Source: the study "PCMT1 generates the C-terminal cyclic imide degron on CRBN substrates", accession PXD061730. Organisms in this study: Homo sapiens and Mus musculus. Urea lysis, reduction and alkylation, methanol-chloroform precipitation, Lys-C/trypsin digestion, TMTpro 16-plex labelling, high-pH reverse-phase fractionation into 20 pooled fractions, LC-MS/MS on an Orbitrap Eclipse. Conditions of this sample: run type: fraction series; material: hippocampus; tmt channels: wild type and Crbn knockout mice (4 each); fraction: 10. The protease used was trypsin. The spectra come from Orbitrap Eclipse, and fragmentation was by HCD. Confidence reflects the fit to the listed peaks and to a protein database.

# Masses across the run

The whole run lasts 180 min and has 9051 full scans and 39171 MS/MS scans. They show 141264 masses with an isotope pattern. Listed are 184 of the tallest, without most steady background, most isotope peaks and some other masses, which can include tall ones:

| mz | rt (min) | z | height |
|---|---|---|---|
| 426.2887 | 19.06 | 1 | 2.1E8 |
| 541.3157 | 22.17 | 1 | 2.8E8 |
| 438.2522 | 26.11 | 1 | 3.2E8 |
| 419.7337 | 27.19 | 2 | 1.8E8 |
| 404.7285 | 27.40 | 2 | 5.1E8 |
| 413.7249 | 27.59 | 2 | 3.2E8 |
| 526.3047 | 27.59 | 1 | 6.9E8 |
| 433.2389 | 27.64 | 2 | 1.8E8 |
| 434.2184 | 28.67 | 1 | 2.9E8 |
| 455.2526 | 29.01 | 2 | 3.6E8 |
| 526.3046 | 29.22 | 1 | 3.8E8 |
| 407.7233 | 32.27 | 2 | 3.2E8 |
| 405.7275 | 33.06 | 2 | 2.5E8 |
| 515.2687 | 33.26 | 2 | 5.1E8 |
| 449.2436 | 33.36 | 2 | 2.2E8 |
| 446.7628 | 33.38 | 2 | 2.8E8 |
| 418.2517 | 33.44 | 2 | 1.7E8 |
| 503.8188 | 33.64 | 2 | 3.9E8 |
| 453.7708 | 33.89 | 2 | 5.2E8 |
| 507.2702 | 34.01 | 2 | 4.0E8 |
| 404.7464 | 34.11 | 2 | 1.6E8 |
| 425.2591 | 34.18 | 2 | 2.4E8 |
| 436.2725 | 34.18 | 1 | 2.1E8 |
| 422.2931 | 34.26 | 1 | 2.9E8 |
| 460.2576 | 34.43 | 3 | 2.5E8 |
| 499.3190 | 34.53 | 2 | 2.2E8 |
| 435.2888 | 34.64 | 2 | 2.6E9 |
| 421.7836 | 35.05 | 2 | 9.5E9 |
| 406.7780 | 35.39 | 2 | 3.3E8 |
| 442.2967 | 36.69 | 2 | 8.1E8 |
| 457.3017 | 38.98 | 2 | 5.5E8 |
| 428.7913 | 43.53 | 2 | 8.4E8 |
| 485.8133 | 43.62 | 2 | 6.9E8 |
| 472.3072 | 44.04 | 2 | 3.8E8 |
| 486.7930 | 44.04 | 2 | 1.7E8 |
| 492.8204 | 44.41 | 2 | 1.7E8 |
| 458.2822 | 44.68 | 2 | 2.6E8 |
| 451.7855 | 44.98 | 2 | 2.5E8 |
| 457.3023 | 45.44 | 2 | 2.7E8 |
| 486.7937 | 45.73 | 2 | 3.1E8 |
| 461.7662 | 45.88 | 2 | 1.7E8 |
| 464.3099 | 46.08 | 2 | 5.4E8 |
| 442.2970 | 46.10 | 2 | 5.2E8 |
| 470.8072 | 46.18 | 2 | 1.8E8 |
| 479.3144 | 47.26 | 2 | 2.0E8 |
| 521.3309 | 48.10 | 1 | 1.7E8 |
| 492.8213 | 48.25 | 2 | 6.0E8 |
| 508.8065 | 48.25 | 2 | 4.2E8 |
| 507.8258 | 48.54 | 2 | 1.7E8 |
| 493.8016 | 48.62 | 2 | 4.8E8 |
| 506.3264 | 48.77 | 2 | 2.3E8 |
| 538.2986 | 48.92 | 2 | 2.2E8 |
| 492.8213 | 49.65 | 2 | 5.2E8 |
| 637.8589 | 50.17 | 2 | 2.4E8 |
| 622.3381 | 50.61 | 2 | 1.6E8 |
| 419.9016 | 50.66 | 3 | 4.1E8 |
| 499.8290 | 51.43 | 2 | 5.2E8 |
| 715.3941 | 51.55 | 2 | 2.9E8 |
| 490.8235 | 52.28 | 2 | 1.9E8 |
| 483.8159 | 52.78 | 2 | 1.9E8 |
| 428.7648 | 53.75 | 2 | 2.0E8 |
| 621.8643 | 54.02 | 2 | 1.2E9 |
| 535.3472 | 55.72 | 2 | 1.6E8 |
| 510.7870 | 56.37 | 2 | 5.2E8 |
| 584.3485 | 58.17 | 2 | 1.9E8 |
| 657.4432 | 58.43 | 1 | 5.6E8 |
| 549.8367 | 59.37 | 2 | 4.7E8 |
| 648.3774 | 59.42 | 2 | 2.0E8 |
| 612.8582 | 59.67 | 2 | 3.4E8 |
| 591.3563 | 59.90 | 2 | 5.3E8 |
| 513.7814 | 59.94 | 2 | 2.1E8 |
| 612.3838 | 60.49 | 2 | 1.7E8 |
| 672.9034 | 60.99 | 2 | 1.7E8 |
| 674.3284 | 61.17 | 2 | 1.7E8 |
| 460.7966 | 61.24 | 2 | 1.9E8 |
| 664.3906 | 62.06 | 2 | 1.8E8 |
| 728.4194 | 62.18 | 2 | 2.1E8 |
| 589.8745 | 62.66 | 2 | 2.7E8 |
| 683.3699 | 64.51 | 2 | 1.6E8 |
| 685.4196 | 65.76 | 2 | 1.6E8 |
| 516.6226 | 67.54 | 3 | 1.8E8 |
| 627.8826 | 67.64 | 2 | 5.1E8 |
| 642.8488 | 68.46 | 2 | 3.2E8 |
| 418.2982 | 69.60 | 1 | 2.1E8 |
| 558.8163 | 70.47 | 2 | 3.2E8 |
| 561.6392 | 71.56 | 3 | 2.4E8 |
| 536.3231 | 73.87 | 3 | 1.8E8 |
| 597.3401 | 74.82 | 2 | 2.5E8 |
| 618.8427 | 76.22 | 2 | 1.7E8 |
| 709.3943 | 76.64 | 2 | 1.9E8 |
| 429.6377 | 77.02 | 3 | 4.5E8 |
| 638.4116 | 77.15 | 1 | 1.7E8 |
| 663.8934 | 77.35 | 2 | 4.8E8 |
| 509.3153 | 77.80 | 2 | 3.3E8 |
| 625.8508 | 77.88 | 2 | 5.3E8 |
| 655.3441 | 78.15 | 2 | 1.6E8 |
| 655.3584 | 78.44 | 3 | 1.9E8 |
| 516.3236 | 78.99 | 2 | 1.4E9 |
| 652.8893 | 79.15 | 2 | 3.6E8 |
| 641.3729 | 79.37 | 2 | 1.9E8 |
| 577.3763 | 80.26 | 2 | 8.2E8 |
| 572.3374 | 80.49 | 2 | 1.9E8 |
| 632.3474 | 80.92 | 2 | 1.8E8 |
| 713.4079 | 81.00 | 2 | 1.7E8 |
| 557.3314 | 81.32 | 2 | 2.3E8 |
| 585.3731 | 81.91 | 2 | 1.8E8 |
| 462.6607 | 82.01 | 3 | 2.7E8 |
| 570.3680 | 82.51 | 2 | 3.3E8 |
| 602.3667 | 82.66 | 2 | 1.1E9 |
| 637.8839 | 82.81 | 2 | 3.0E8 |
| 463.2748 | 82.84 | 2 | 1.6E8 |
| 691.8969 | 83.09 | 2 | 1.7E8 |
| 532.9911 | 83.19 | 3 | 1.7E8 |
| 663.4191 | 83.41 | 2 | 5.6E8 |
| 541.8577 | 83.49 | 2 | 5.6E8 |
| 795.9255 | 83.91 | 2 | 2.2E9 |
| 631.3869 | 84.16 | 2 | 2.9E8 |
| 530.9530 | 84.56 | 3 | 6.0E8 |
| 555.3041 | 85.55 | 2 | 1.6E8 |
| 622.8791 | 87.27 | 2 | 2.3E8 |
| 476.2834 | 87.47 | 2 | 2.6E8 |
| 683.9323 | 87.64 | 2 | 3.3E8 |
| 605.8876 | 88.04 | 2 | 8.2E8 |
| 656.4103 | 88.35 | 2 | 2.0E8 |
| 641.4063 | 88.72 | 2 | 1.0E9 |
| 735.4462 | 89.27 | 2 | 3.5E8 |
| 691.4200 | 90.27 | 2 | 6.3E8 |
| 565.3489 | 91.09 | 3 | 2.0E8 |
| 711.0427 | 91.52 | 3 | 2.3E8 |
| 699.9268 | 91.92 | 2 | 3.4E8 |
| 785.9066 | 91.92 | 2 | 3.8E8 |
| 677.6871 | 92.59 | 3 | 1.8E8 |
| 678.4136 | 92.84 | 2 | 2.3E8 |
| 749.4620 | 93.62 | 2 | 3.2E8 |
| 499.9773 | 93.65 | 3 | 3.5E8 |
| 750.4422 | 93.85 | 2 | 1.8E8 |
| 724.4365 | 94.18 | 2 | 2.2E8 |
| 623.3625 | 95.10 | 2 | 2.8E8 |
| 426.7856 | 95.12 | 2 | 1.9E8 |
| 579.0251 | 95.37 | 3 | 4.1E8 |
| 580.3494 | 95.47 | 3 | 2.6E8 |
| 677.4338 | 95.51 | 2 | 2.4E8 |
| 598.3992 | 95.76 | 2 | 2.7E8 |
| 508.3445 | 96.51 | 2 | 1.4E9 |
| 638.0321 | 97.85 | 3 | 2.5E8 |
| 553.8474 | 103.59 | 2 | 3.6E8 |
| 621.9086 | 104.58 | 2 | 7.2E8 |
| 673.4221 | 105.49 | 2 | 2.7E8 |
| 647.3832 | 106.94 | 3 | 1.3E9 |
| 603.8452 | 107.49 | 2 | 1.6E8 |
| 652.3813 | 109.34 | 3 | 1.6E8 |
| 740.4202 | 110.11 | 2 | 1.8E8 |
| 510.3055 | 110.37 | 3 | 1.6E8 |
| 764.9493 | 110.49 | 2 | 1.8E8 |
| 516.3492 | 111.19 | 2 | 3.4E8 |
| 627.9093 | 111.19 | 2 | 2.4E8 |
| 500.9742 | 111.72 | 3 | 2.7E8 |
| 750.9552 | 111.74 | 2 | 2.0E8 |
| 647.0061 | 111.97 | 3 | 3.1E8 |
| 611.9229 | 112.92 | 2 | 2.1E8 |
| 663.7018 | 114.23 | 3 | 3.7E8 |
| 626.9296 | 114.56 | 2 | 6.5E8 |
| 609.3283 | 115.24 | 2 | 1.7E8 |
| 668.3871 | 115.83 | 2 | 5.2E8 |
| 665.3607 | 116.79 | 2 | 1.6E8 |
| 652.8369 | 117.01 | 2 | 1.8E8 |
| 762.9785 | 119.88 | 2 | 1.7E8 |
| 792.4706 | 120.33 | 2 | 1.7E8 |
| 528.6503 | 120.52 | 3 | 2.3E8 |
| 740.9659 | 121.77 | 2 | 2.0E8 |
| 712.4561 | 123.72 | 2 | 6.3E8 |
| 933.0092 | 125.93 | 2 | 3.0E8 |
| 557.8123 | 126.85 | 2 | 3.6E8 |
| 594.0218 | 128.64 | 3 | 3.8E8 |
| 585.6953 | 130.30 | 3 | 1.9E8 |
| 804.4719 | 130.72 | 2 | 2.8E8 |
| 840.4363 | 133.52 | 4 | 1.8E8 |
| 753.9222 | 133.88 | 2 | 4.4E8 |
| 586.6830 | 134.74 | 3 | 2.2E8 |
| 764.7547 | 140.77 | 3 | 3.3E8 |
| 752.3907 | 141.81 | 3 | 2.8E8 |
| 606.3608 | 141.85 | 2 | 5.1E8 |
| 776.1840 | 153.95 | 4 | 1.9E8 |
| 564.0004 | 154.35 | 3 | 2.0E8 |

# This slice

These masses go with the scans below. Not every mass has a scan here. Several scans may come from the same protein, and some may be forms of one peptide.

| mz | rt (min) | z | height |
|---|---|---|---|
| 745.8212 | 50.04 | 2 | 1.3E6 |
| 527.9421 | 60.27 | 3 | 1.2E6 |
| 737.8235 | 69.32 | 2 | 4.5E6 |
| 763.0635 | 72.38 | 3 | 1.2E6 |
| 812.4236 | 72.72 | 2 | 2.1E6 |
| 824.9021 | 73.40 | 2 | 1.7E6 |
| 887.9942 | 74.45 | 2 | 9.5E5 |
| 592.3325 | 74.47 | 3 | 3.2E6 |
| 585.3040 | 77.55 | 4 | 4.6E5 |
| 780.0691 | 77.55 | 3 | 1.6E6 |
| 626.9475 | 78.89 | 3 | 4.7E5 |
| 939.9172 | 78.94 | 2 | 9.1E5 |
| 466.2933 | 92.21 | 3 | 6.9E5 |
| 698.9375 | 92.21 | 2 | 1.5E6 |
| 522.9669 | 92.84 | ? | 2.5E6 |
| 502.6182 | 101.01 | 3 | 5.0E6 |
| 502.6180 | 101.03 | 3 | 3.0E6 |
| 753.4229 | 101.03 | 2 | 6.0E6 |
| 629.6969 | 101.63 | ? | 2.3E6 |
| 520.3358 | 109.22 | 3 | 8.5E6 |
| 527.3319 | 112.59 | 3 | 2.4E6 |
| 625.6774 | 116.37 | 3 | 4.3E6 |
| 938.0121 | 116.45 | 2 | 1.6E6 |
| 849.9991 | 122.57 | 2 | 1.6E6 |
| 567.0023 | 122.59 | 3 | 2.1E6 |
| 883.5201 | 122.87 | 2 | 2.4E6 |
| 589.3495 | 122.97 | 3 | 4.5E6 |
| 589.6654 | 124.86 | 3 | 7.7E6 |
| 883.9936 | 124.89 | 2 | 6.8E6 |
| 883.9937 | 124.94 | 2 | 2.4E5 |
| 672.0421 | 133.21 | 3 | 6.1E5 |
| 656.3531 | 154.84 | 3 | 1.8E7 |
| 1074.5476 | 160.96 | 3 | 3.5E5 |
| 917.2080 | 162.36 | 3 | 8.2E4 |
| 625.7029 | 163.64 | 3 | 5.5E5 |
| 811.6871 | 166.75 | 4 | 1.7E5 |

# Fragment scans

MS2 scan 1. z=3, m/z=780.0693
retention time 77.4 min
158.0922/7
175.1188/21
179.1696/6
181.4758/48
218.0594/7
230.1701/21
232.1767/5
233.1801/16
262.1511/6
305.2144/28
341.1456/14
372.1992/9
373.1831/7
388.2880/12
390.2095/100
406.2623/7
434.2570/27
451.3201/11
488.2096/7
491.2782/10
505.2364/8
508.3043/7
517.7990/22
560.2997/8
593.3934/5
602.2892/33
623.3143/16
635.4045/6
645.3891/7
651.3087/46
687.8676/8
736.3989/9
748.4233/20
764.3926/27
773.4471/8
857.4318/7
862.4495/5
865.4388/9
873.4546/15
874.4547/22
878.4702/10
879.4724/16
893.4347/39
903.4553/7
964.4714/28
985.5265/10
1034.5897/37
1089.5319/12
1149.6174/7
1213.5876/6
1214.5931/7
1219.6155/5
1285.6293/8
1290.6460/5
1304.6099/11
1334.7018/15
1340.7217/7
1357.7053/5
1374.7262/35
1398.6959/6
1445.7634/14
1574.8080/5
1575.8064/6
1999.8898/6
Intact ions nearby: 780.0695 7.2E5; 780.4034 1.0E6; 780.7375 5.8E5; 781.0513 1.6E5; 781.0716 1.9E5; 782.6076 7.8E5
Rank 1: (tmtpro)-EGC(cam)LEAPQDK(tmtpro)PDQSR
Confidence in the match: 99%
Source protein: Serine/threonine-protein kinase LMTK2 (Lmtk2, Q3TYD6)
Ions assigned: y1-NH3 158.09 | y1 175.12 | internal GC(cam) 218.06 | y2 262.15 | tag ion 305.21 | internal PQD 341.15 | y3-H2O 372.20 | y3-NH3 373.18 | y3 390.21 | a1 406.26 | b1 434.26 | y4-NH3 488.21 | b2 491.28 | y4 505.24 | y6²⁺ 517.80 | y5 602.29 | a3 623.31 | internal DK(tmtpro)P 645.39 | b3 651.31 | y9²⁺ 687.87 | a4 736.40 | b4 764.39 | internal PQDK(tmtpro) 773.45 | a5 865.44 | b5 893.43 | b6 964.47 | internal PQDK(tmtpro)PD 985.53 | y6 1034.59 | y7 1149.62 | b9 1304.61 | y9-NH3 1357.71 | y9 1374.73 | y10 1445.76 | y11 1574.81 | y11 M+1 1575.81

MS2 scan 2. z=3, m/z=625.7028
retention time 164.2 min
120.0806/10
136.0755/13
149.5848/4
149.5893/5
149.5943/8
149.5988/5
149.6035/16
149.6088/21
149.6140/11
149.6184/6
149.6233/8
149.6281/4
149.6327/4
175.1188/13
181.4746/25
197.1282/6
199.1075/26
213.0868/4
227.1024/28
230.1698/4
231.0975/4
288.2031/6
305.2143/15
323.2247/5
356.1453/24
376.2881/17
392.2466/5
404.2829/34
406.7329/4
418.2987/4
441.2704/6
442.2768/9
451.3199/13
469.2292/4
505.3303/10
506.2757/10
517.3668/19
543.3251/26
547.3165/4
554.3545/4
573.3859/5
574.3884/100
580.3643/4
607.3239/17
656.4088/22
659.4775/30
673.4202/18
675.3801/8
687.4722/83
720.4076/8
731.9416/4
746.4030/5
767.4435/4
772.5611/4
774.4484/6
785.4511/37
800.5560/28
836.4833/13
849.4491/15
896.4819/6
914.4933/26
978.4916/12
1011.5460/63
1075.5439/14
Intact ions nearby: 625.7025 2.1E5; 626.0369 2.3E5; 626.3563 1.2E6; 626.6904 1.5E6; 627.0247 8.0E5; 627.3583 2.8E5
Rank 1: (tmtpro)-VLGLLPEEITAM(ox)LR
Confidence in the match: 99%
Source protein: Myosin-14 (Myh14, Q6URW6)
Ions assigned: y1 175.12 | y2 288.20 | tag ion 305.21 | internal PEE 356.15 | a1 376.29 | b1 404.28 | y4-CH4SO 442.28 | internal LPEE 469.23 | y4 506.28 | b2 517.37 | y5-CH4SO 543.33 | b3 574.39 | y5 607.32 | y6-CH4SO 656.41 | a4 659.48 | b4 687.47 | y6 720.41 | a5 772.56 | y7-CH4SO 785.45 | b5 800.56 | y7 849.45 | y8-CH4SO 914.49 | y8 978.49 | y9-CH4SO 1011.55 | y9 1075.54

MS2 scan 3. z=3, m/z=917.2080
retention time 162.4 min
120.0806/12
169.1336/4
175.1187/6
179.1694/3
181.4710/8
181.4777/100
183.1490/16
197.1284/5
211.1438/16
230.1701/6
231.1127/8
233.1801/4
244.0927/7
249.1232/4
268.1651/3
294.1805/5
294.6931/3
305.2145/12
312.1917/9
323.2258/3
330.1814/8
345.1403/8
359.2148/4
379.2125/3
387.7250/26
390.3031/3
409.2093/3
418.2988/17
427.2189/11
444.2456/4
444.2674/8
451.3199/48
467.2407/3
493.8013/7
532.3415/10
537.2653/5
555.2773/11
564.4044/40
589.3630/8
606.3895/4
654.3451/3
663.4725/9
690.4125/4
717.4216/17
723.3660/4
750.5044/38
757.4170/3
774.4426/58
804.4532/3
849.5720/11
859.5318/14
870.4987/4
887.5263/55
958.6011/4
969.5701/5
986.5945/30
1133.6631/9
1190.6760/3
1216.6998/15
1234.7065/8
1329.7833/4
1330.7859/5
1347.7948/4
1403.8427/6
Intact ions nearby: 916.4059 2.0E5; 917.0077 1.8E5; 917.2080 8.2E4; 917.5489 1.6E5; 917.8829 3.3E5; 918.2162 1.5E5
Rank 1: no confident match
Part of the spectrum fits: (tmtpro)-LNGQGLVFTLPLTDQVSVIK(tmtpro), 3+, precursor 917.55. Ions: y1 451.32 | b2 532.34 | y2 564.40 | b3 589.36 | y3 663.47 | b4 717.42 | y4 750.50 | b5 774.44 | y5 849.57 | b6 887.53 | b7 986.59 | b8 1133.66 | b9 1234.71 | b10 1347.79 | y10 1403.84

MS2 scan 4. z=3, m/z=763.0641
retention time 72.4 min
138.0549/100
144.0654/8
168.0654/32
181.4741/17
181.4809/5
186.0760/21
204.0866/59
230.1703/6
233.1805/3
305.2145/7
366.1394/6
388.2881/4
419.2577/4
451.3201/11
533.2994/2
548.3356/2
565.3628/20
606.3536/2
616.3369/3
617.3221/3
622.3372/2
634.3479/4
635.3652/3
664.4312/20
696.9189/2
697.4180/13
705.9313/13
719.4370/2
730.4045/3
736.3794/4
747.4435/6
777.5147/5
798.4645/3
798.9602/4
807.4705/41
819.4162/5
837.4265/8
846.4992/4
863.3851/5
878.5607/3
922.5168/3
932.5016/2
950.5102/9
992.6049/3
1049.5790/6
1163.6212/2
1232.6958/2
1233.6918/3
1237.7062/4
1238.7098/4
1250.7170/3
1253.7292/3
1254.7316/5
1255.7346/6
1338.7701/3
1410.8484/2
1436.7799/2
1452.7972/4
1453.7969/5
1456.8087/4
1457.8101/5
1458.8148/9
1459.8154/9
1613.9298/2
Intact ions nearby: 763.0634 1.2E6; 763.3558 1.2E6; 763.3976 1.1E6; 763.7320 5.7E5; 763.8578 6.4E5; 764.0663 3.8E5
Rank 1: (tmtpro)-NNTIVNK(tmtpro) with an N-glycan of about 876 Da, composition not settled
Confidence in the match: 90%
Source protein: Lysosomal alpha-glucosidase (Gaa, P70699)
Ions assigned: HexNAc fragment oxonium 138.05 | HexNAc fragment oxonium 144.07 | HexNAc-2H2O oxonium 168.07 | HexNAc-H2O oxonium 186.08 | HexNAc oxonium 204.09 | tag ion 305.21 | HexHexNAc oxonium 366.14 | b1 419.26 | y1 451.32 | b2 533.30 | y2-NH3 548.34 | y2 565.36 | a3 606.35 | b3-H2O 616.34 | b3-NH3 617.32 | b3 634.35 | y3 664.43 | Y0²⁺ 705.93 | b4-NH3 730.40 | y4 777.51 | Y1²⁺ 807.47 | b5 846.50 | y5 878.56 | y6 992.60 | Y0 1410.85 | Y1 1613.93

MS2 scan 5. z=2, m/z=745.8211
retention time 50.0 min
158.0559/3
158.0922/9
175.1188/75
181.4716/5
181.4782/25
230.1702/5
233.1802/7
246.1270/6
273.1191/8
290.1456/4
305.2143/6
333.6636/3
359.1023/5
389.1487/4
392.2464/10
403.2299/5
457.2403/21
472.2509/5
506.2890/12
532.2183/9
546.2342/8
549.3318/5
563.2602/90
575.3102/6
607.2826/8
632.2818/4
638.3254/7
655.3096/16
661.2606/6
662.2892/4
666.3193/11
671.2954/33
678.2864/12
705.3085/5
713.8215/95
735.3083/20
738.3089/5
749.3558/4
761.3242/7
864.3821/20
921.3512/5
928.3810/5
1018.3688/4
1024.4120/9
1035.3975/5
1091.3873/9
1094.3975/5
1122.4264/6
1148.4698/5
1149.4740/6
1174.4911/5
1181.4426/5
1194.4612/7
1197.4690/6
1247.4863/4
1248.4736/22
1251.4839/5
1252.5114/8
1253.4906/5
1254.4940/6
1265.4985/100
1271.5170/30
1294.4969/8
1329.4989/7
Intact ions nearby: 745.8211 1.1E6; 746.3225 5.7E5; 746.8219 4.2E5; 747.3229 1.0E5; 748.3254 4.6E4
Rank 1: (tmtpro)-SNC(cam)M(ox)DC(cam)LDR
Confidence in the match: 99%
Source protein: Phosphatidylinositol-3-phosphatase SAC1 (Sacm1l, Q9EP69)
Ions assigned: y1-NH3 158.09 | y1 175.12 | y2-NH3 273.12 | y2 290.15 | tag ion 305.21 | internal DC(cam)L 389.15 | b1 392.25 | y3 403.23 | b2 506.29 | y4-NH3 546.23 | y4 563.26 | a3 638.33 | y5-NH3 661.26 | b3 666.32 | y5 678.29 | precursor-CH4SO²⁺ 713.82 | b4-CH4SO 749.36 | y6-CH4SO 761.32 | b5-CH4SO 864.38 | y7-CH4SO 921.35 | b5 928.38 | b6-CH4SO 1024.41 | y8-CH4SO 1035.40

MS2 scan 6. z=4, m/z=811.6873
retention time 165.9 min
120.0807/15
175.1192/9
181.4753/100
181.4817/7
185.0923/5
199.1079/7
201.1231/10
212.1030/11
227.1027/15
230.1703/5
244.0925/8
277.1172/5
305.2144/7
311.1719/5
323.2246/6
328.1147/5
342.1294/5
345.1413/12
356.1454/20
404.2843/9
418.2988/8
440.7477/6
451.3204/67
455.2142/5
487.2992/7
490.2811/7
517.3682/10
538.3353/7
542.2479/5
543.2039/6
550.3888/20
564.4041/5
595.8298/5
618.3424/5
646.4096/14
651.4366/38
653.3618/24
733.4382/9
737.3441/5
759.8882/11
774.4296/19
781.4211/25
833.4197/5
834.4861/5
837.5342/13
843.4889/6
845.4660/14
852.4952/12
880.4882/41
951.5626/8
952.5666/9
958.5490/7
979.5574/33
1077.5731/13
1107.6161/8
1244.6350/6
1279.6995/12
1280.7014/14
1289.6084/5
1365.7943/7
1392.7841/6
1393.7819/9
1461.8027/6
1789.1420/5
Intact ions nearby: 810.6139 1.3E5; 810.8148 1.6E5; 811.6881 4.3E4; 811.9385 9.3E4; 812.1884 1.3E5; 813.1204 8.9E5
Rank 1: no confident match

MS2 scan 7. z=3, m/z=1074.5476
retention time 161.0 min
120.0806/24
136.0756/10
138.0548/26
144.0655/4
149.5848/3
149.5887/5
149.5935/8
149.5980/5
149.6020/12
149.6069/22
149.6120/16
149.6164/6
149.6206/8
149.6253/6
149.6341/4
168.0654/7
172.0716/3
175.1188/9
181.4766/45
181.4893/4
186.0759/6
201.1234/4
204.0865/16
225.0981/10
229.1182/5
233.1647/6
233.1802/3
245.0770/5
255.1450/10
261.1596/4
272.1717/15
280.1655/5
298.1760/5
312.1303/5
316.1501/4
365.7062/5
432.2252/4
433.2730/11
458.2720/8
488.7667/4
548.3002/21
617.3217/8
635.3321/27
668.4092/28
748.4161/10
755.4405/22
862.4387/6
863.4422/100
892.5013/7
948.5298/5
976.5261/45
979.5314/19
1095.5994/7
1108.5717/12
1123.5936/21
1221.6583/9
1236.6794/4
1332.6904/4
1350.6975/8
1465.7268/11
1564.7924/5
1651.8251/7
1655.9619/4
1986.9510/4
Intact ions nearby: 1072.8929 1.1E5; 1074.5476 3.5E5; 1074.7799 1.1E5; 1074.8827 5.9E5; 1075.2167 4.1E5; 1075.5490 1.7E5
Rank 1: (tmtpro)-QDSIDLFLGNYSVDELESHSPLSVPR
Confidence in the match: 99%
Source protein: Phosphatidylinositol-3-phosphatase SAC1 (Sacm1l, Q9EP69)
Ions assigned: imm. F 120.08 | imm. Y 136.08 | internal GN 172.07 | y1 175.12 | internal SI 201.12 | internal SH 225.10 | internal ID 229.12 | internal LF-CO 233.16 | internal DE 245.08 | y2-NH3 255.15 | internal LF 261.16 | y2 272.17 | internal SPL-H2O 280.17 | internal SPL 298.18 | internal SHS 312.13 | internal DSI 316.15 | internal FLGN 432.23 | b1 433.27 | y4 458.27 | b2 548.30 | b3-H2O 617.32 | b3 635.33 | y6 668.41 | b4 748.42 | y7 755.44 | b5 863.44 | y8 892.50 | a6 948.53 | b6 976.53 | y9 979.53 | a7 1095.60 | y10 1108.57 | b7 1123.59 | y11 1221.66 | b8 1236.68 | y12-H2O 1332.69 | y12 1350.70 | y13 1465.73 | y14 1564.79 | y15 1651.83

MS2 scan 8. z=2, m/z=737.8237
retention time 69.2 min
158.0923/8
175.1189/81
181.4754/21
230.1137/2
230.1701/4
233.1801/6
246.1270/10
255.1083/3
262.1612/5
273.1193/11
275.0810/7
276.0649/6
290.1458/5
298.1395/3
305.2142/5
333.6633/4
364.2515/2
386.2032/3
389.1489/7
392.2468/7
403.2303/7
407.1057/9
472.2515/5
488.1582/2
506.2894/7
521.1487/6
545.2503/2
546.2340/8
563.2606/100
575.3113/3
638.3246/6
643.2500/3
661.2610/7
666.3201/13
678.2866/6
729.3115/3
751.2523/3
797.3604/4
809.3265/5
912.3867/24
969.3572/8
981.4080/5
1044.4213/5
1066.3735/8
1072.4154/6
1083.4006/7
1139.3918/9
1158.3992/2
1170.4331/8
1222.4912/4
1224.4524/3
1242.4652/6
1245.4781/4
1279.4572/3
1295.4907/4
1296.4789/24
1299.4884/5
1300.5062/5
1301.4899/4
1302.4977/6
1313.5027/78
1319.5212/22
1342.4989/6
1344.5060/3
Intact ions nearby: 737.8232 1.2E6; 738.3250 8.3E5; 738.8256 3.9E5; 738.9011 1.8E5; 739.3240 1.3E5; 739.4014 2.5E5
Relative to scan 5, the neutral mass is about 15.99 Da lighter. Shared peaks include that scan's b1, b2, b3, y1, y2, y3, y4 and y5. Shifted by that mass: scan 5's b5 to 912.39.
Rank 1: (tmtpro)-SNC(cam)MDC(cam)LDR
Confidence in the match: 99%
Source protein: Phosphatidylinositol-3-phosphatase SAC1 (Sacm1l, Q9EP69)
Ions assigned: y1-NH3 158.09 | y1 175.12 | y2-NH3 273.12 | internal NC(cam) 275.08 | internal DC(cam) 276.06 | y2 290.15 | tag ion 305.21 | a1 364.25 | y3-NH3 386.20 | internal DC(cam)L 389.15 | b1 392.25 | y3 403.23 | internal C(cam)MD 407.11 | b2 506.29 | internal NC(cam)MD 521.15 | y4-H2O 545.25 | y4-NH3 546.23 | y4 563.26 | a3 638.32 | y5-NH3 661.26 | b3 666.32 | y5 678.29 | precursor-NH3²⁺ 729.31 | b4 797.36 | y6 809.33 | b5 912.39 | y7 969.36 | a6 1044.42 | y8-NH3 1066.37 | b6 1072.42 | y8 1083.40

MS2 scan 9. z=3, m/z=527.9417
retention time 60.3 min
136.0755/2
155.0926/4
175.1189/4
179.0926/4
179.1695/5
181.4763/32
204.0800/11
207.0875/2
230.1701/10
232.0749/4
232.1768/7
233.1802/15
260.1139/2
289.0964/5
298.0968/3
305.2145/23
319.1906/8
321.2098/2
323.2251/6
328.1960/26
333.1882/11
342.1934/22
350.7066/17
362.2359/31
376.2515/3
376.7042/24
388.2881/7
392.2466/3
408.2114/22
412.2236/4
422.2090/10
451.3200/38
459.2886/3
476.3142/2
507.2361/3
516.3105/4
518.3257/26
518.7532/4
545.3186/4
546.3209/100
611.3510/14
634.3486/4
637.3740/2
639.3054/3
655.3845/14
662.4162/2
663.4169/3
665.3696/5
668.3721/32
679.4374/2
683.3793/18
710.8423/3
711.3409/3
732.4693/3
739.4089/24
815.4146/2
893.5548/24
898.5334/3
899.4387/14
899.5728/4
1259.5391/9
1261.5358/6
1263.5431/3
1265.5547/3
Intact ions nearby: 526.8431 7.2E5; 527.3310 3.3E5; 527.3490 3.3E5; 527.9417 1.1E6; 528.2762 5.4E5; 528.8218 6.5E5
Rank 1: (tmtpro)-GPSHC(cam)AGC(cam)K(tmtpro)
Confidence in the match: 99%
Source protein: Actin-binding LIM protein 3 (Ablim3, Q69ZX8)
Ions assigned: internal C(cam)A-CO 204.08 | internal C(cam)A 232.07 | internal C(cam)AG 289.10 | internal HC(cam) 298.10 | tag ion 305.21 | b4-H2O²⁺ 333.19 | b4²⁺ 342.19 | b1 362.24 | b5²⁺ 422.21 | y1 451.32 | b2 459.29 | a3 518.33 | y6²⁺ 518.75 | b3 546.32 | y2 611.35 | a4 655.38 | b4-H2O 665.37 | y3 668.37 | b4 683.38 | y4 739.41 | y5 899.44

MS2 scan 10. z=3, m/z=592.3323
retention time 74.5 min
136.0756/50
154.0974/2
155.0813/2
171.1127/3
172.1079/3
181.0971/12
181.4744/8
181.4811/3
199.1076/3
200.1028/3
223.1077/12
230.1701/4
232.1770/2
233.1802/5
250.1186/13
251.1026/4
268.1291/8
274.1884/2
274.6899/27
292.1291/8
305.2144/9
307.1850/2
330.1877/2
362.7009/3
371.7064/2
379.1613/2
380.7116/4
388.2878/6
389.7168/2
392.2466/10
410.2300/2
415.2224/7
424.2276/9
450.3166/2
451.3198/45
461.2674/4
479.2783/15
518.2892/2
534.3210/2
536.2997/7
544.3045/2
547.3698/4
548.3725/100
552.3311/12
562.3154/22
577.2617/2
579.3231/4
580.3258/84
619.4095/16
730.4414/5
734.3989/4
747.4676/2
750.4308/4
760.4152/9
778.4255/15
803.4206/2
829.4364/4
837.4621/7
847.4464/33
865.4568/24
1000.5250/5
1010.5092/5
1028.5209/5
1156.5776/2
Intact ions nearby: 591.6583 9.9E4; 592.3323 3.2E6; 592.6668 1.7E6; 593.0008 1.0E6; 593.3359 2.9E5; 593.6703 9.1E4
Rank 1: (tmtpro)-SSTPTSYQAPK(tmtpro)
Confidence in the match: 99%
Source protein: Actin-binding LIM protein 3 (Ablim3, Q69ZX8)
Ions assigned: imm. Y 136.08 | internal TP-CO 171.11 | internal QA-CO 172.11 | internal TP-H2O 181.10 | internal TP 199.11 | internal QA 200.10 | internal SY-CO 223.11 | internal SY 251.10 | y2²⁺ 274.69 | internal YQ 292.13 | tag ion 305.21 | internal SYQ 379.16 | b1 392.25 | y1 451.32 | b2-H2O 461.27 | b2 479.28 | y2 548.37 | a3 552.33 | b3-H2O 562.32 | internal PTSYQ 577.26 | b3 580.33 | y3 619.41 | y4-NH3 730.44 | y4 747.47 | a5 750.43 | b5-H2O 760.42 | b5 778.43 | a6 837.46 | b6-H2O 847.45 | b6 865.46 | a7 1000.53 | b7-H2O 1010.51 | b7 1028.52 | b8 1156.58

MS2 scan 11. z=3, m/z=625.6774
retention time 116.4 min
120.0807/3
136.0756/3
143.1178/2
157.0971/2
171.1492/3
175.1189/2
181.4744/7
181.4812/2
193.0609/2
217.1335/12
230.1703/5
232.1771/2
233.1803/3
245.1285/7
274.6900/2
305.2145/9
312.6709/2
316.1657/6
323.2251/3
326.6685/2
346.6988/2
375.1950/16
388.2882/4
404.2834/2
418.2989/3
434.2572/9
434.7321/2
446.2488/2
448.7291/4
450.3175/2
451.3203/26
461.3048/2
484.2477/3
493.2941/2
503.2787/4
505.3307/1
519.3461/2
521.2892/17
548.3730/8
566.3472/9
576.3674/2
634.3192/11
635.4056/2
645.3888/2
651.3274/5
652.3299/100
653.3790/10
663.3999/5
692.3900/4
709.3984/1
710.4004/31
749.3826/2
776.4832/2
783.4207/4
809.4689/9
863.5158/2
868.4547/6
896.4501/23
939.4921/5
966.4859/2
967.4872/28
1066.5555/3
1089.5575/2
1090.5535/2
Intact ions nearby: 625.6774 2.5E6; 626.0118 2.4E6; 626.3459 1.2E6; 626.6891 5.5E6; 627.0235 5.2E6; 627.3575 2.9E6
Rank 1: (tmtpro)-ESMPFAVVGSDK(tmtpro)
Confidence in the match: 99%
Source protein: Neuronal-specific septin-3 (Septin3, Q9Z1S5)
Ions assigned: imm. F 120.08 | internal VG 157.10 | internal PF-CO 217.13 | internal PF 245.13 | tag ion 305.21 | internal PFA 316.17 | y4-H2O²⁺ 346.70 | b1 434.26 | y1 451.32 | a2 493.29 | b2-H2O 503.28 | b2 521.29 | y2 566.35 | b3-H2O 634.32 | b3 652.33 | y3 653.38 | y4-H2O 692.39 | y4 710.40 | b4 749.38 | y5 809.47 | a5 868.45 | b5 896.45 | a6 939.49 | b6 967.49 | b7 1066.56

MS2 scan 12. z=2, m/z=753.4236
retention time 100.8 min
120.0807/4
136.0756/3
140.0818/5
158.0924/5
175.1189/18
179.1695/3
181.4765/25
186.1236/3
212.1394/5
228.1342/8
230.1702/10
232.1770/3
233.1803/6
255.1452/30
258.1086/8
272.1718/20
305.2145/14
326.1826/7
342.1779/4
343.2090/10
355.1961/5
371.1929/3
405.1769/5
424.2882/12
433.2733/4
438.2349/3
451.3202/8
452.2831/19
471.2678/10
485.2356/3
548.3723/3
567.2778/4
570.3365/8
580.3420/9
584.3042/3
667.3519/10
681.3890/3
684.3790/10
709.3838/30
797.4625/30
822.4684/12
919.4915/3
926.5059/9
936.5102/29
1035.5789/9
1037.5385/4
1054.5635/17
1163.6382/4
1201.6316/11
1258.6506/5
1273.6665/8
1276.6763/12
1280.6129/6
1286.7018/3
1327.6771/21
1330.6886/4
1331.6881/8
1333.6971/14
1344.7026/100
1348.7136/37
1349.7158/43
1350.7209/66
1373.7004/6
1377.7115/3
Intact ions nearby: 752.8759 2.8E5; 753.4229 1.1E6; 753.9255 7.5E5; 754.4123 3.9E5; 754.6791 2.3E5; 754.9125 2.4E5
Rank 1: (tmtpro)-FQELNVQAPR
Confidence in the match: 99%
Source protein: Leucine-rich glioma-inactivated protein 1 (Lgi1, Q9JIA1)
Ions assigned: imm. F 120.08 | y1-NH3 158.09 | y1 175.12 | internal LN 228.13 | y2-NH3 255.15 | internal QE 258.11 | y2 272.17 | tag ion 305.21 | y3-NH3 326.18 | internal NVQ 342.18 | y3 343.21 | internal QEL 371.19 | a1 424.29 | b1 452.28 | y4 471.27 | internal QELN 485.24 | y5 570.34 | b2 580.34 | y6-NH3 667.35 | a3 681.39 | y6 684.38 | b3 709.38 | y7 797.46 | b4 822.47 | b5-NH3 919.49 | y8 926.51 | b5 936.51 | b6 1035.58 | y9-NH3 1037.54 | y9 1054.56 | b7 1163.64

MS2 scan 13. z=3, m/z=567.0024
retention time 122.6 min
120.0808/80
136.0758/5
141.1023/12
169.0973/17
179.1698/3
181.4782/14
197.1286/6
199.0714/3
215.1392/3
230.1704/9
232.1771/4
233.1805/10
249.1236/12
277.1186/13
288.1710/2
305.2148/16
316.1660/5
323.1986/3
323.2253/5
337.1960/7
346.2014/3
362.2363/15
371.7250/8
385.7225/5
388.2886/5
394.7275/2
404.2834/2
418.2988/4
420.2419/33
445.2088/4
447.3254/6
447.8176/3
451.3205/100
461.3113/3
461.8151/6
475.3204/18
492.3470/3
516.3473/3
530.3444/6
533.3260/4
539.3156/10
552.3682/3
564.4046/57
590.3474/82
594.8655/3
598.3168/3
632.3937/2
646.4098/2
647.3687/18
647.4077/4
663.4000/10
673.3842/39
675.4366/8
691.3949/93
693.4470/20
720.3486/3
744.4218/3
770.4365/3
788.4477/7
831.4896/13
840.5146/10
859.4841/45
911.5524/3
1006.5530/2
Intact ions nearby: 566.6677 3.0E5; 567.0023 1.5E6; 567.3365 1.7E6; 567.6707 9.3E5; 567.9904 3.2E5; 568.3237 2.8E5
Rank 1: (tmtpro)-GLDTPAFELK(tmtpro)
Confidence in the match: 99%
Source protein: Histidine--tRNA ligase, mitochondrial (Hars2, Q99KK9)
Ions assigned: imm. F 120.08 | internal PA-CO 141.10 | internal PA 169.10 | internal FE-CO 249.12 | internal FE 277.12 | tag ion 305.21 | internal PAF 316.17 | b1 362.24 | internal PAFE 445.21 | a2 447.33 | y1 451.32 | b2 475.32 | y2 564.40 | b3 590.35 | a4 663.40 | b4-H2O 673.38 | y3-H2O 675.44 | b4 691.39 | y3 693.45 | b5-H2O 770.44 | b5 788.45 | a6 831.49 | y4 840.51 | b6 859.48 | y5 911.55 | b7 1006.55

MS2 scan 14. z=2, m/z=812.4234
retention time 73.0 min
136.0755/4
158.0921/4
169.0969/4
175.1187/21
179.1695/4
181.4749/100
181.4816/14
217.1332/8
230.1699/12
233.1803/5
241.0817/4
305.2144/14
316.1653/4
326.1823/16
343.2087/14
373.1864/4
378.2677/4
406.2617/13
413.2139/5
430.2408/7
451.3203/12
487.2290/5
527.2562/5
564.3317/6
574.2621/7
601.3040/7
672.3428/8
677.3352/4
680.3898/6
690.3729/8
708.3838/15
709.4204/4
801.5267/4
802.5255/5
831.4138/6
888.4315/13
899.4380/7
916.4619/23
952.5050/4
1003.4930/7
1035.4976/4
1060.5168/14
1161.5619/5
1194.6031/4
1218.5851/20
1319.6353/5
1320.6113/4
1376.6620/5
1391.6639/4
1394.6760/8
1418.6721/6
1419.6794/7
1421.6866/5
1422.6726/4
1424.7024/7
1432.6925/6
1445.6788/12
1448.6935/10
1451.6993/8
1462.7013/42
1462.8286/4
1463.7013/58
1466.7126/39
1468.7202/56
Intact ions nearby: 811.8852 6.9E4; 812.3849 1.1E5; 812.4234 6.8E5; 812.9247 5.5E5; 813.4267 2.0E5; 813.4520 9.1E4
Rank 1: (tmtpro)-TGTGSPFAGNSPAR
Confidence in the match: 99%
Source protein: Zinc finger CCCH domain-containing protein 4 (Zc3h4, Q6ZPZ3)
Ions assigned: y1-NH3 158.09 | y1 175.12 | tag ion 305.21 | internal PFA 316.17 | y3-NH3 326.18 | y3 343.21 | internal PFAG 373.19 | a1 378.27 | b1 406.26 | y4-NH3 413.21 | y4 430.24 | internal PFAGN 487.23 | y5-NH3 527.26 | b3 564.33 | internal PFAGNS 574.26 | y6 601.30 | y7 672.34 | a5 680.39 | b5-H2O 690.37 | b5 708.38 | y9-NH3 899.44 | y9 916.46 | b7 952.51 | y10 1003.49 | y11 1060.52 | y12 1161.56 | b10 1194.60 | y13 1218.59 | b13-NH3 1432.69

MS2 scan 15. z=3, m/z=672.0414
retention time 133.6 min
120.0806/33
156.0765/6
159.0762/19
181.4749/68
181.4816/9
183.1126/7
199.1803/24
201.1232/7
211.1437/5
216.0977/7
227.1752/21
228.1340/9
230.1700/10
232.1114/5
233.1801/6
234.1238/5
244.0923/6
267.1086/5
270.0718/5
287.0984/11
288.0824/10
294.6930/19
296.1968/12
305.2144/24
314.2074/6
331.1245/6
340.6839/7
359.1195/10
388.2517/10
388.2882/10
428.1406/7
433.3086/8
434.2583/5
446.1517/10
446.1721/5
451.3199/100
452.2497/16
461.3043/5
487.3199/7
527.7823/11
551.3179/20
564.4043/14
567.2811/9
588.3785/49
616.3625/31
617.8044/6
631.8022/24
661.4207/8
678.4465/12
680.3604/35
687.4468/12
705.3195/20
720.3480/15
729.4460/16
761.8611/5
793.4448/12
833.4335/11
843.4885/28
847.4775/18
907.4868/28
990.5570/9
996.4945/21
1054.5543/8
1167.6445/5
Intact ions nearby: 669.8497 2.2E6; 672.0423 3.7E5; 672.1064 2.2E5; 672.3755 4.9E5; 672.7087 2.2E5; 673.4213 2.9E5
Rank 1: (tmtpro)-M(ox)VEINFLC(cam)VHK(tmtpro)
Confidence in the match: 99%
Source protein: Glycylpeptide N-tetradecanoyltransferase 1 (Nmt1, O70310) (or a close relative)
Ions assigned: imm. F 120.08 | y2²⁺ 294.69 | tag ion 305.21 | y1-H2O 433.31 | y1 451.32 | b1 452.25 | b2-CH4SO 487.32 | b2 551.32 | y2 588.38 | b3-CH4SO 616.36 | b3 680.36 | y3 687.45 | b4-CH4SO 729.45 | b4 793.44 | b5-CH4SO 843.49 | y4 847.48 | b5 907.49 | b6-CH4SO 990.56 | b6 1054.55 | b7 1167.64

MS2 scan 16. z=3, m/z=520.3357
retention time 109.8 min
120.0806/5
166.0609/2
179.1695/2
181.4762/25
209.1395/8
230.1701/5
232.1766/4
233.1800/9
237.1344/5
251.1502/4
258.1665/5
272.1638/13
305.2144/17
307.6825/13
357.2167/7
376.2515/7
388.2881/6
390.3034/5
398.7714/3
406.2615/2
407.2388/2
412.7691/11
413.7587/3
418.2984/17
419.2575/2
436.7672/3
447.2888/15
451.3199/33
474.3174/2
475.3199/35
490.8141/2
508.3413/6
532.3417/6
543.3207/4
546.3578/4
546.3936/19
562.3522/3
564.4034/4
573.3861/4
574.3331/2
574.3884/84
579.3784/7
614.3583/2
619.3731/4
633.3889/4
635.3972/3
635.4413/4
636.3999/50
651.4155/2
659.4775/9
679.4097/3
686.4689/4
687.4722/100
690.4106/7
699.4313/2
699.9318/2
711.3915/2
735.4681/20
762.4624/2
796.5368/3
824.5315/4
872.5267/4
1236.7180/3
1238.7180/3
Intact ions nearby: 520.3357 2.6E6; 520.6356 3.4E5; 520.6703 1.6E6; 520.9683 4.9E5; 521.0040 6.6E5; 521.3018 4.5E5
Rank 1: (tmtpro)-LGVLHVGQK(tmtpro)
Confidence in the match: 99%
Source protein: Phosphatidylinositol-3-phosphatase SAC1 (Sacm1l, Q9EP69)
Ions assigned: internal HV-CO 209.14 | internal HV 237.13 | internal LH 251.15 | tag ion 305.21 | a1 390.30 | internal GVLH 407.24 | b5²⁺ 412.77 | b1 418.30 | y5²⁺ 436.77 | y1 451.32 | b2 475.32 | b7²⁺ 490.81 | a3 546.39 | y2-NH3 562.35 | b3 574.39 | y2 579.38 | y3-NH3 619.37 | y3 636.40 | a4 659.48 | b4 687.47 | y4 735.47 | a5 796.54 | b5 824.53 | y5 872.53

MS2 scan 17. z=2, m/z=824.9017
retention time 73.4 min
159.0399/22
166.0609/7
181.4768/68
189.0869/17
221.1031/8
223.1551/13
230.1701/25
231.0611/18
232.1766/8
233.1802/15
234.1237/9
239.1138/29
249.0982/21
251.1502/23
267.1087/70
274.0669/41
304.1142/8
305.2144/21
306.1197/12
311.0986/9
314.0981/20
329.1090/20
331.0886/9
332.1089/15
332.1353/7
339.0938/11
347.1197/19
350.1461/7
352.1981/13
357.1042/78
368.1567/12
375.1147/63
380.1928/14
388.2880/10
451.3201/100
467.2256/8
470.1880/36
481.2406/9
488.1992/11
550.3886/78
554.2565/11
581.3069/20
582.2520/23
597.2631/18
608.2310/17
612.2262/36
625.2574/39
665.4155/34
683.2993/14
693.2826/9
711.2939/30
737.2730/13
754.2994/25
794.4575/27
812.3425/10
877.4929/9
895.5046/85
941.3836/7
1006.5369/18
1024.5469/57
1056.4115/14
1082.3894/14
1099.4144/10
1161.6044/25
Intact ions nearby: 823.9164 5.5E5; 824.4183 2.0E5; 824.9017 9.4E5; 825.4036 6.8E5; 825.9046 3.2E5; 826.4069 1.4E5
Rank 1: HEETAGEESEVK(tmtpro)
Confidence in the match: 50%
Source protein: TATA element modulatory factor (Tmf1, B9EKI3), if the peptide is right
Ions assigned: a2 239.11 | b2-H2O 249.10 | b2 267.11 | tag ion 305.21 | a3 368.16 | y1 451.32 | y2 550.39 | a6 597.26 | b6 625.26 | b7 754.30 | y5-H2O 877.49 | y5 895.50 | y6-H2O 1006.54 | y6 1024.55 | b10 1099.41

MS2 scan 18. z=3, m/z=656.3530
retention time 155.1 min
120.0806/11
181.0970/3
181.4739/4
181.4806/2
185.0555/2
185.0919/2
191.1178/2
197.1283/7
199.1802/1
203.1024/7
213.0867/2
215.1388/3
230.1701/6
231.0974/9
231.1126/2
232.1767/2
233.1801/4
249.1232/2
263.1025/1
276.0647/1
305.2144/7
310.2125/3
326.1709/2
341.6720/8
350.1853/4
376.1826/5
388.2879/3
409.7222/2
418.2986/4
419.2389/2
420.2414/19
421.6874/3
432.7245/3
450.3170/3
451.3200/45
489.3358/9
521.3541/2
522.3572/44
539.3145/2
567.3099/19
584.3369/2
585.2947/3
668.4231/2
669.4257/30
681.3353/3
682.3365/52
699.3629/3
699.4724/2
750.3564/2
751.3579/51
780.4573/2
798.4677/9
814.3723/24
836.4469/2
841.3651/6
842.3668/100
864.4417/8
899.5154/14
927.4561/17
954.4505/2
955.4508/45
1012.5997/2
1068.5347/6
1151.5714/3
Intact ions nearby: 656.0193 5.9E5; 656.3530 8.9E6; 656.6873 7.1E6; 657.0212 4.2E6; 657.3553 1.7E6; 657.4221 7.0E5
Rank 1: (tmtpro)-DFDC(cam)IITEFAK(tmtpro)
Confidence in the match: 99%
Source protein: Leucine-rich glioma-inactivated protein 1 (Lgi1, Q9JIA1)
Ions assigned: imm. F 120.08 | internal IT-H2O 197.13 | internal TE-CO 203.10 | internal TE-H2O 213.09 | internal IT 215.14 | internal TE 231.10 | internal FD 263.10 | internal DC(cam) 276.06 | tag ion 305.21 | b1 420.24 | y1 451.32 | y2 522.36 | a2 539.31 | b2 567.31 | y3 669.43 | b3 682.34 | y4-H2O 780.46 | y4 798.47 | a4 814.37 | b4 842.37 | y5 899.52 | a5 927.46 | b5 955.45 | y6 1012.60 | b6 1068.53 | b7-H2O 1151.57

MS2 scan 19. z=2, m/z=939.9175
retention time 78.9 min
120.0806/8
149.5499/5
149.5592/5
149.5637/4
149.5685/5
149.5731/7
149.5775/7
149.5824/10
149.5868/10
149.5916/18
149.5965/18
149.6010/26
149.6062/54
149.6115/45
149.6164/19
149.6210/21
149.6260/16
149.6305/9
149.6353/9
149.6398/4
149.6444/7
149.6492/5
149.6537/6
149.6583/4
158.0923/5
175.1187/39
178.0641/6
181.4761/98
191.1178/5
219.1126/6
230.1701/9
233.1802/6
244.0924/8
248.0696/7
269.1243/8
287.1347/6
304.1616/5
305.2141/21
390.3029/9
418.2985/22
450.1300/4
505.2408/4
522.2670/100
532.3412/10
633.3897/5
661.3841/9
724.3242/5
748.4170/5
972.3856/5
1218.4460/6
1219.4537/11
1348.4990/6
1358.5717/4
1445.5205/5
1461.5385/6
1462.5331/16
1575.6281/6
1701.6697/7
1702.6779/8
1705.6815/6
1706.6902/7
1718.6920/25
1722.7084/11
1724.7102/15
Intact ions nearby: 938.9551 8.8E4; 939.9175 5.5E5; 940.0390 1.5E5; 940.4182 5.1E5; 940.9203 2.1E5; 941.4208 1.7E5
Rank 1: (tmtpro)-LNESC(cam)C(cam)SSDAFER
Confidence in the match: 99%
Source protein: TATA element modulatory factor (Tmf1, B9EKI3)
Ions assigned: imm. F 120.08 | y1-NH3 158.09 | y1 175.12 | y2-NH3 287.13 | y2 304.16 | tag ion 305.21 | a1 390.30 | b1 418.30 | internal C(cam)SSD 450.13 | y4-NH3 505.24 | y4 522.27 | b2 532.34 | a3 633.39 | b3 661.38 | y6 724.32 | b4 748.42 | y10 1218.45 | y12 1461.54

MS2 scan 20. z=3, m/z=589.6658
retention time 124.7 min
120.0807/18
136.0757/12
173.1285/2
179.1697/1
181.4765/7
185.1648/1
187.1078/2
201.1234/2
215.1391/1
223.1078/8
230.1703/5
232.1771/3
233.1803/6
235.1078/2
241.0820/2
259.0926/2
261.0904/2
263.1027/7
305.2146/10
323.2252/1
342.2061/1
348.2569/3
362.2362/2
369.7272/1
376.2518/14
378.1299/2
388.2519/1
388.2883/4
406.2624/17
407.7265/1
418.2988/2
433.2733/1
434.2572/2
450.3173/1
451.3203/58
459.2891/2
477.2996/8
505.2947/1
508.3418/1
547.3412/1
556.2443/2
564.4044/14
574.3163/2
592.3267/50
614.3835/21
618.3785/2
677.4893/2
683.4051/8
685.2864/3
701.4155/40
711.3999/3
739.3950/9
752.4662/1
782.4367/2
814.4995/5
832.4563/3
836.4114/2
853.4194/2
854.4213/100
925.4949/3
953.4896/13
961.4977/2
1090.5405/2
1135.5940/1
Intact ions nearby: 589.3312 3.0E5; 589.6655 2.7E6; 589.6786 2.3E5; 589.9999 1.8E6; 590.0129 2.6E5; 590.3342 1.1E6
Rank 1: (tmtpro)-ATDFDVLSYK(tmtpro)
Confidence in the match: 99%
Source protein: Phosphatidylinositol-3-phosphatase SAC1 (Sacm1l, Q9EP69)
Ions assigned: imm. F 120.08 | imm. Y 136.08 | internal LS-CO 173.13 | internal LS 201.12 | internal DF-CO 235.11 | internal DF 263.10 | tag ion 305.21 | y3-H2O²⁺ 342.21 | a1 348.26 | b1 376.25 | internal DFD 378.13 | y1 451.32 | b2-H2O 459.29 | b2 477.30 | b3-H2O 574.32 | b3 592.33 | y2 614.38 | y3-H2O 683.41 | y3 701.42 | a4 711.40 | b4 739.40 | y4 814.50 | b5-H2O 836.41 | b5 854.42 | a6 925.49 | b6 953.49 | b8-H2O 1135.59
Apparently also in the isolation window: (tmtpro)-TPPTMEEILK(tmtpro), 3+, precursor 589.68. Ions: y2 564.40 | y3 677.49 | b5 832.46 | b6 961.50 | b7 1090.54

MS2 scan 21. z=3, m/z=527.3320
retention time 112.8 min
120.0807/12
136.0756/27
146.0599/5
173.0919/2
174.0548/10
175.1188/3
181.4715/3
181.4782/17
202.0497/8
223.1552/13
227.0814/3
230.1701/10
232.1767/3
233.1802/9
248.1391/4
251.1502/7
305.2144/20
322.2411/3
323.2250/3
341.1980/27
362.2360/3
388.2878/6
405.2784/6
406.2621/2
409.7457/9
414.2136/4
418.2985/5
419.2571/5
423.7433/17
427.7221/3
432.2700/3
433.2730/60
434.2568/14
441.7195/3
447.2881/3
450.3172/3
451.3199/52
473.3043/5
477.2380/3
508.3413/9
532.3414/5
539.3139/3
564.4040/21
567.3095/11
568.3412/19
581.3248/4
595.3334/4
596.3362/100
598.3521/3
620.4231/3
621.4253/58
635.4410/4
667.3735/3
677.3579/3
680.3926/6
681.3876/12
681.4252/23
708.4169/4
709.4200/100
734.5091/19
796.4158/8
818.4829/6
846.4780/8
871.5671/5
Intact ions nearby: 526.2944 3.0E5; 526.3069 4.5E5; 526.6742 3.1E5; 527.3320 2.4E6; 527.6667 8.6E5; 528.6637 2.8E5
Rank 1: (tmtpro)-QYLHIGLK(tmtpro)
Confidence in the match: 99%
Source protein: Neuroligin-2 (Nlgn2, Q69ZK9)
Ions assigned: imm. Y 136.08 | internal LH-CO 223.16 | internal LH 251.15 | tag ion 305.21 | a1 405.28 | internal YLH 414.21 | b4²⁺ 423.74 | b1 433.27 | y1 451.32 | y2 564.40 | a2 568.34 | b2 596.34 | y3 621.43 | a3 681.43 | b3 709.42 | y4 734.51 | a4 818.48 | b4 846.48 | y5 871.57

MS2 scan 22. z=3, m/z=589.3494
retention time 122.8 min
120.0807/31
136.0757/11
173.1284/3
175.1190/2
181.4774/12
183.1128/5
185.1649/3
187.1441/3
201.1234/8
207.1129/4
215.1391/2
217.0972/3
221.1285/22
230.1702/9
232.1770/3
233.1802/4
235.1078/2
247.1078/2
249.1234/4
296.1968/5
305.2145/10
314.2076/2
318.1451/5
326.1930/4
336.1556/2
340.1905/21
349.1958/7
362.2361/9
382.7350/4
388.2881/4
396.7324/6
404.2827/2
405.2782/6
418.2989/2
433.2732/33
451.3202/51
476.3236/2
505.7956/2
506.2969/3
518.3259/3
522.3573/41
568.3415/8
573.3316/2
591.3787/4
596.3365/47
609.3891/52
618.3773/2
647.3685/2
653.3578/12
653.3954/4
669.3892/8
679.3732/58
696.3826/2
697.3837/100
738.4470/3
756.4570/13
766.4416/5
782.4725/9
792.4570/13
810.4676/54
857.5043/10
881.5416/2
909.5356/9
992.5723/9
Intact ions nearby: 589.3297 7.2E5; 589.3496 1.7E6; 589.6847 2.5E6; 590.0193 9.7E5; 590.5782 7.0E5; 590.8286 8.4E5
Rank 1: (tmtpro)-GAYTLVTFSAK(tmtpro)
Confidence in the match: 99%
Source protein: Lysosomal alpha-glucosidase (Gaa, P70699)
Ions assigned: imm. F 120.08 | imm. Y 136.08 | internal VT-CO 173.13 | internal VT-H2O 183.11 | internal TL-CO 187.14 | internal VT 201.12 | internal AY-CO 207.11 | internal TL 215.14 | internal TF-CO 221.13 | internal AY 235.11 | internal TF 249.12 | internal TLV-H2O 296.20 | tag ion 305.21 | internal TLV 314.21 | internal AYT-H2O 318.15 | internal AYT 336.16 | b1 362.24 | a2 405.28 | b2 433.27 | y1 451.32 | y2 522.36 | a3 568.34 | y3-H2O 591.38 | b3 596.34 | y3 609.39 | a4 669.39 | b4-H2O 679.37 | b4 697.38 | y4-H2O 738.45 | y4 756.46 | a5 782.47 | b5-H2O 792.46 | b5 810.47 | y5 857.50 | a6 881.54 | b6 909.54 | b7-H2O 992.57

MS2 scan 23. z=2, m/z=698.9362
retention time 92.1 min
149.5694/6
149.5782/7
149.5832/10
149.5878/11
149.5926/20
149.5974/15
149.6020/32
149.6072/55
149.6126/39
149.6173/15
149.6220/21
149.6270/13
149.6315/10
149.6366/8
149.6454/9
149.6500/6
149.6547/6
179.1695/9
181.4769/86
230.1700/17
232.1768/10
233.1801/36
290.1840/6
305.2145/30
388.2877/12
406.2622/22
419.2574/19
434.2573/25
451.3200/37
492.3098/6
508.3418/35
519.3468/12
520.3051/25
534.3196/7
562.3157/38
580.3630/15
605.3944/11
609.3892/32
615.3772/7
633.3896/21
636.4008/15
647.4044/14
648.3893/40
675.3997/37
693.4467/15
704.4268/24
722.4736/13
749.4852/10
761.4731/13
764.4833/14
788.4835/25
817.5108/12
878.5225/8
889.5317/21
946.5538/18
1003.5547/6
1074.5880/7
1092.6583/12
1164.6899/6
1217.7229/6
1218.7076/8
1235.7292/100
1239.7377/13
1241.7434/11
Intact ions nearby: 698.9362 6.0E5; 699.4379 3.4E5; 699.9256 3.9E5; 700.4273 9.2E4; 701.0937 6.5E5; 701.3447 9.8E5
Rank 1: (tmtpro)-TLEIQGK(tmtpro)
Confidence in the match: 98%
Source protein: Ras-related protein Rab-43 (Rab43, Q8CG50)
Ions assigned: tag ion 305.21 | b1 406.26 | y1 451.32 | y2 508.34 | b2 519.35 | y3 636.40 | b3 648.39 | y4 749.49 | b4 761.47 | y5 878.52 | b5 889.53 | b6 946.55

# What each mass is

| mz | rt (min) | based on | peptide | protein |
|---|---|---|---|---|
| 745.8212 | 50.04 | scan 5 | (tmtpro)-SNC(cam)M(ox)DC(cam)LDR | Sacm1l |
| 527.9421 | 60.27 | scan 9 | (tmtpro)-GPSHC(cam)AGC(cam)K(tmtpro) | Ablim3 |
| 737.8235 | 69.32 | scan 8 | (tmtpro)-SNC(cam)MDC(cam)LDR | Sacm1l |
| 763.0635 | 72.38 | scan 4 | (tmtpro)-NNTIVNK(tmtpro) carrying about 876 Da of N-glycan of unsettled composition | Gaa |
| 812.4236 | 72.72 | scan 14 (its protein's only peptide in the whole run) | (tmtpro)-TGTGSPFAGNSPAR | Zc3h4 (rests on one peptide) |
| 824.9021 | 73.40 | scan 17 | HEETAGEESEVK(tmtpro) (uncertain) | Tmf1, if the peptide is right |
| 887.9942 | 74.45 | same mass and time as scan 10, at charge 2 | (tmtpro)-SSTPTSYQAPK(tmtpro) | Ablim3 |
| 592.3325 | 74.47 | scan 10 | (tmtpro)-SSTPTSYQAPK(tmtpro) | Ablim3 |
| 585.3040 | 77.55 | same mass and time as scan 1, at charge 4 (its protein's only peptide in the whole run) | (tmtpro)-EGC(cam)LEAPQDK(tmtpro)PDQSR | Lmtk2 (rests on one peptide) |
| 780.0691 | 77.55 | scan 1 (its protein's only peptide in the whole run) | (tmtpro)-EGC(cam)LEAPQDK(tmtpro)PDQSR | Lmtk2 (rests on one peptide) |
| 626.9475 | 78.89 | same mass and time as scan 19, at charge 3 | (tmtpro)-LNESC(cam)C(cam)SSDAFER | Tmf1 |
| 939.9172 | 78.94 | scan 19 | (tmtpro)-LNESC(cam)C(cam)SSDAFER | Tmf1 |
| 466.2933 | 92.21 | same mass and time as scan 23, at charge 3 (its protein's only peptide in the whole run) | (tmtpro)-TLEIQGK(tmtpro) | Rab43 (rests on one peptide) |
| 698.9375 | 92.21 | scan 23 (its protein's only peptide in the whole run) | (tmtpro)-TLEIQGK(tmtpro) | Rab43 (rests on one peptide) |
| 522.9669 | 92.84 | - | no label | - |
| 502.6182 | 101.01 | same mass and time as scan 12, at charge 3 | (tmtpro)-FQELNVQAPR | Lgi1 |
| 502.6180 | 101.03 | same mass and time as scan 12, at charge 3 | (tmtpro)-FQELNVQAPR | Lgi1 |
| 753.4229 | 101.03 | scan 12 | (tmtpro)-FQELNVQAPR | Lgi1 |
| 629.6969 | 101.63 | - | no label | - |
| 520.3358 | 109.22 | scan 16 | (tmtpro)-LGVLHVGQK(tmtpro) | Sacm1l |
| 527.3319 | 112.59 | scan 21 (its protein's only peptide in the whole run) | (tmtpro)-QYLHIGLK(tmtpro) | Nlgn2 (rests on one peptide) |
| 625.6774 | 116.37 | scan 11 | (tmtpro)-ESMPFAVVGSDK(tmtpro) | Septin3 |
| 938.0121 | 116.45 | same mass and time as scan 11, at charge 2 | (tmtpro)-ESMPFAVVGSDK(tmtpro) | Septin3 |
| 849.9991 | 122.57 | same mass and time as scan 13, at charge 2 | (tmtpro)-GLDTPAFELK(tmtpro) | Hars2 |
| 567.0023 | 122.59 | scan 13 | (tmtpro)-GLDTPAFELK(tmtpro) | Hars2 |
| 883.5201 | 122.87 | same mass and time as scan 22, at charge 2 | (tmtpro)-GAYTLVTFSAK(tmtpro) | Gaa |
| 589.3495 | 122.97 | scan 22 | (tmtpro)-GAYTLVTFSAK(tmtpro) | Gaa |
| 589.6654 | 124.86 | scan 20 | (tmtpro)-ATDFDVLSYK(tmtpro) | Sacm1l |
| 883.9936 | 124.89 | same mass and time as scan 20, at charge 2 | (tmtpro)-ATDFDVLSYK(tmtpro) | Sacm1l |
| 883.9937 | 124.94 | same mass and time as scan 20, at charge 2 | (tmtpro)-ATDFDVLSYK(tmtpro) | Sacm1l |
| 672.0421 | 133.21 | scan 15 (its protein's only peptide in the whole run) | (tmtpro)-M(ox)VEINFLC(cam)VHK(tmtpro) | Nmt1 (or a close relative) (rests on one peptide) |
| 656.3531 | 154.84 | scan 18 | (tmtpro)-DFDC(cam)IITEFAK(tmtpro) | Lgi1 |
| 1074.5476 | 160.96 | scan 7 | (tmtpro)-QDSIDLFLGNYSVDELESHSPLSVPR | Sacm1l |
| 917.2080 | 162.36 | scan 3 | no label | - |
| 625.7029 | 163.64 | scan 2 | (tmtpro)-VLGLLPEEITAM(ox)LR | Myh14 |
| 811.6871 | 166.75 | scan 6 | no label | - |

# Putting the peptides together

- Scans 4 and 22: 2 peptides of Lysosomal alpha-glucosidase (Gaa, P70699). These scans cover residues 872-889 of its 953 residues.
- Scans 5, 7, 8, 16 and 20: 4 peptides of Phosphatidylinositol-3-phosphatase SAC1 (Sacm1l, Q9EP69). These scans cover residues 92-101, 387-395, 415-423 and 492-517 of its 587 residues.
- Scans 9 and 10: 2 peptides of Actin-binding LIM protein 3 (Ablim3, Q69ZX8). These scans cover residues 147-155 and 418-428 of its 682 residues.
- Scans 12 and 18: 2 peptides of Leucine-rich glioma-inactivated protein 1 (Lgi1, Q9JIA1). These scans cover residues 218-228 and 514-523 of its 557 residues.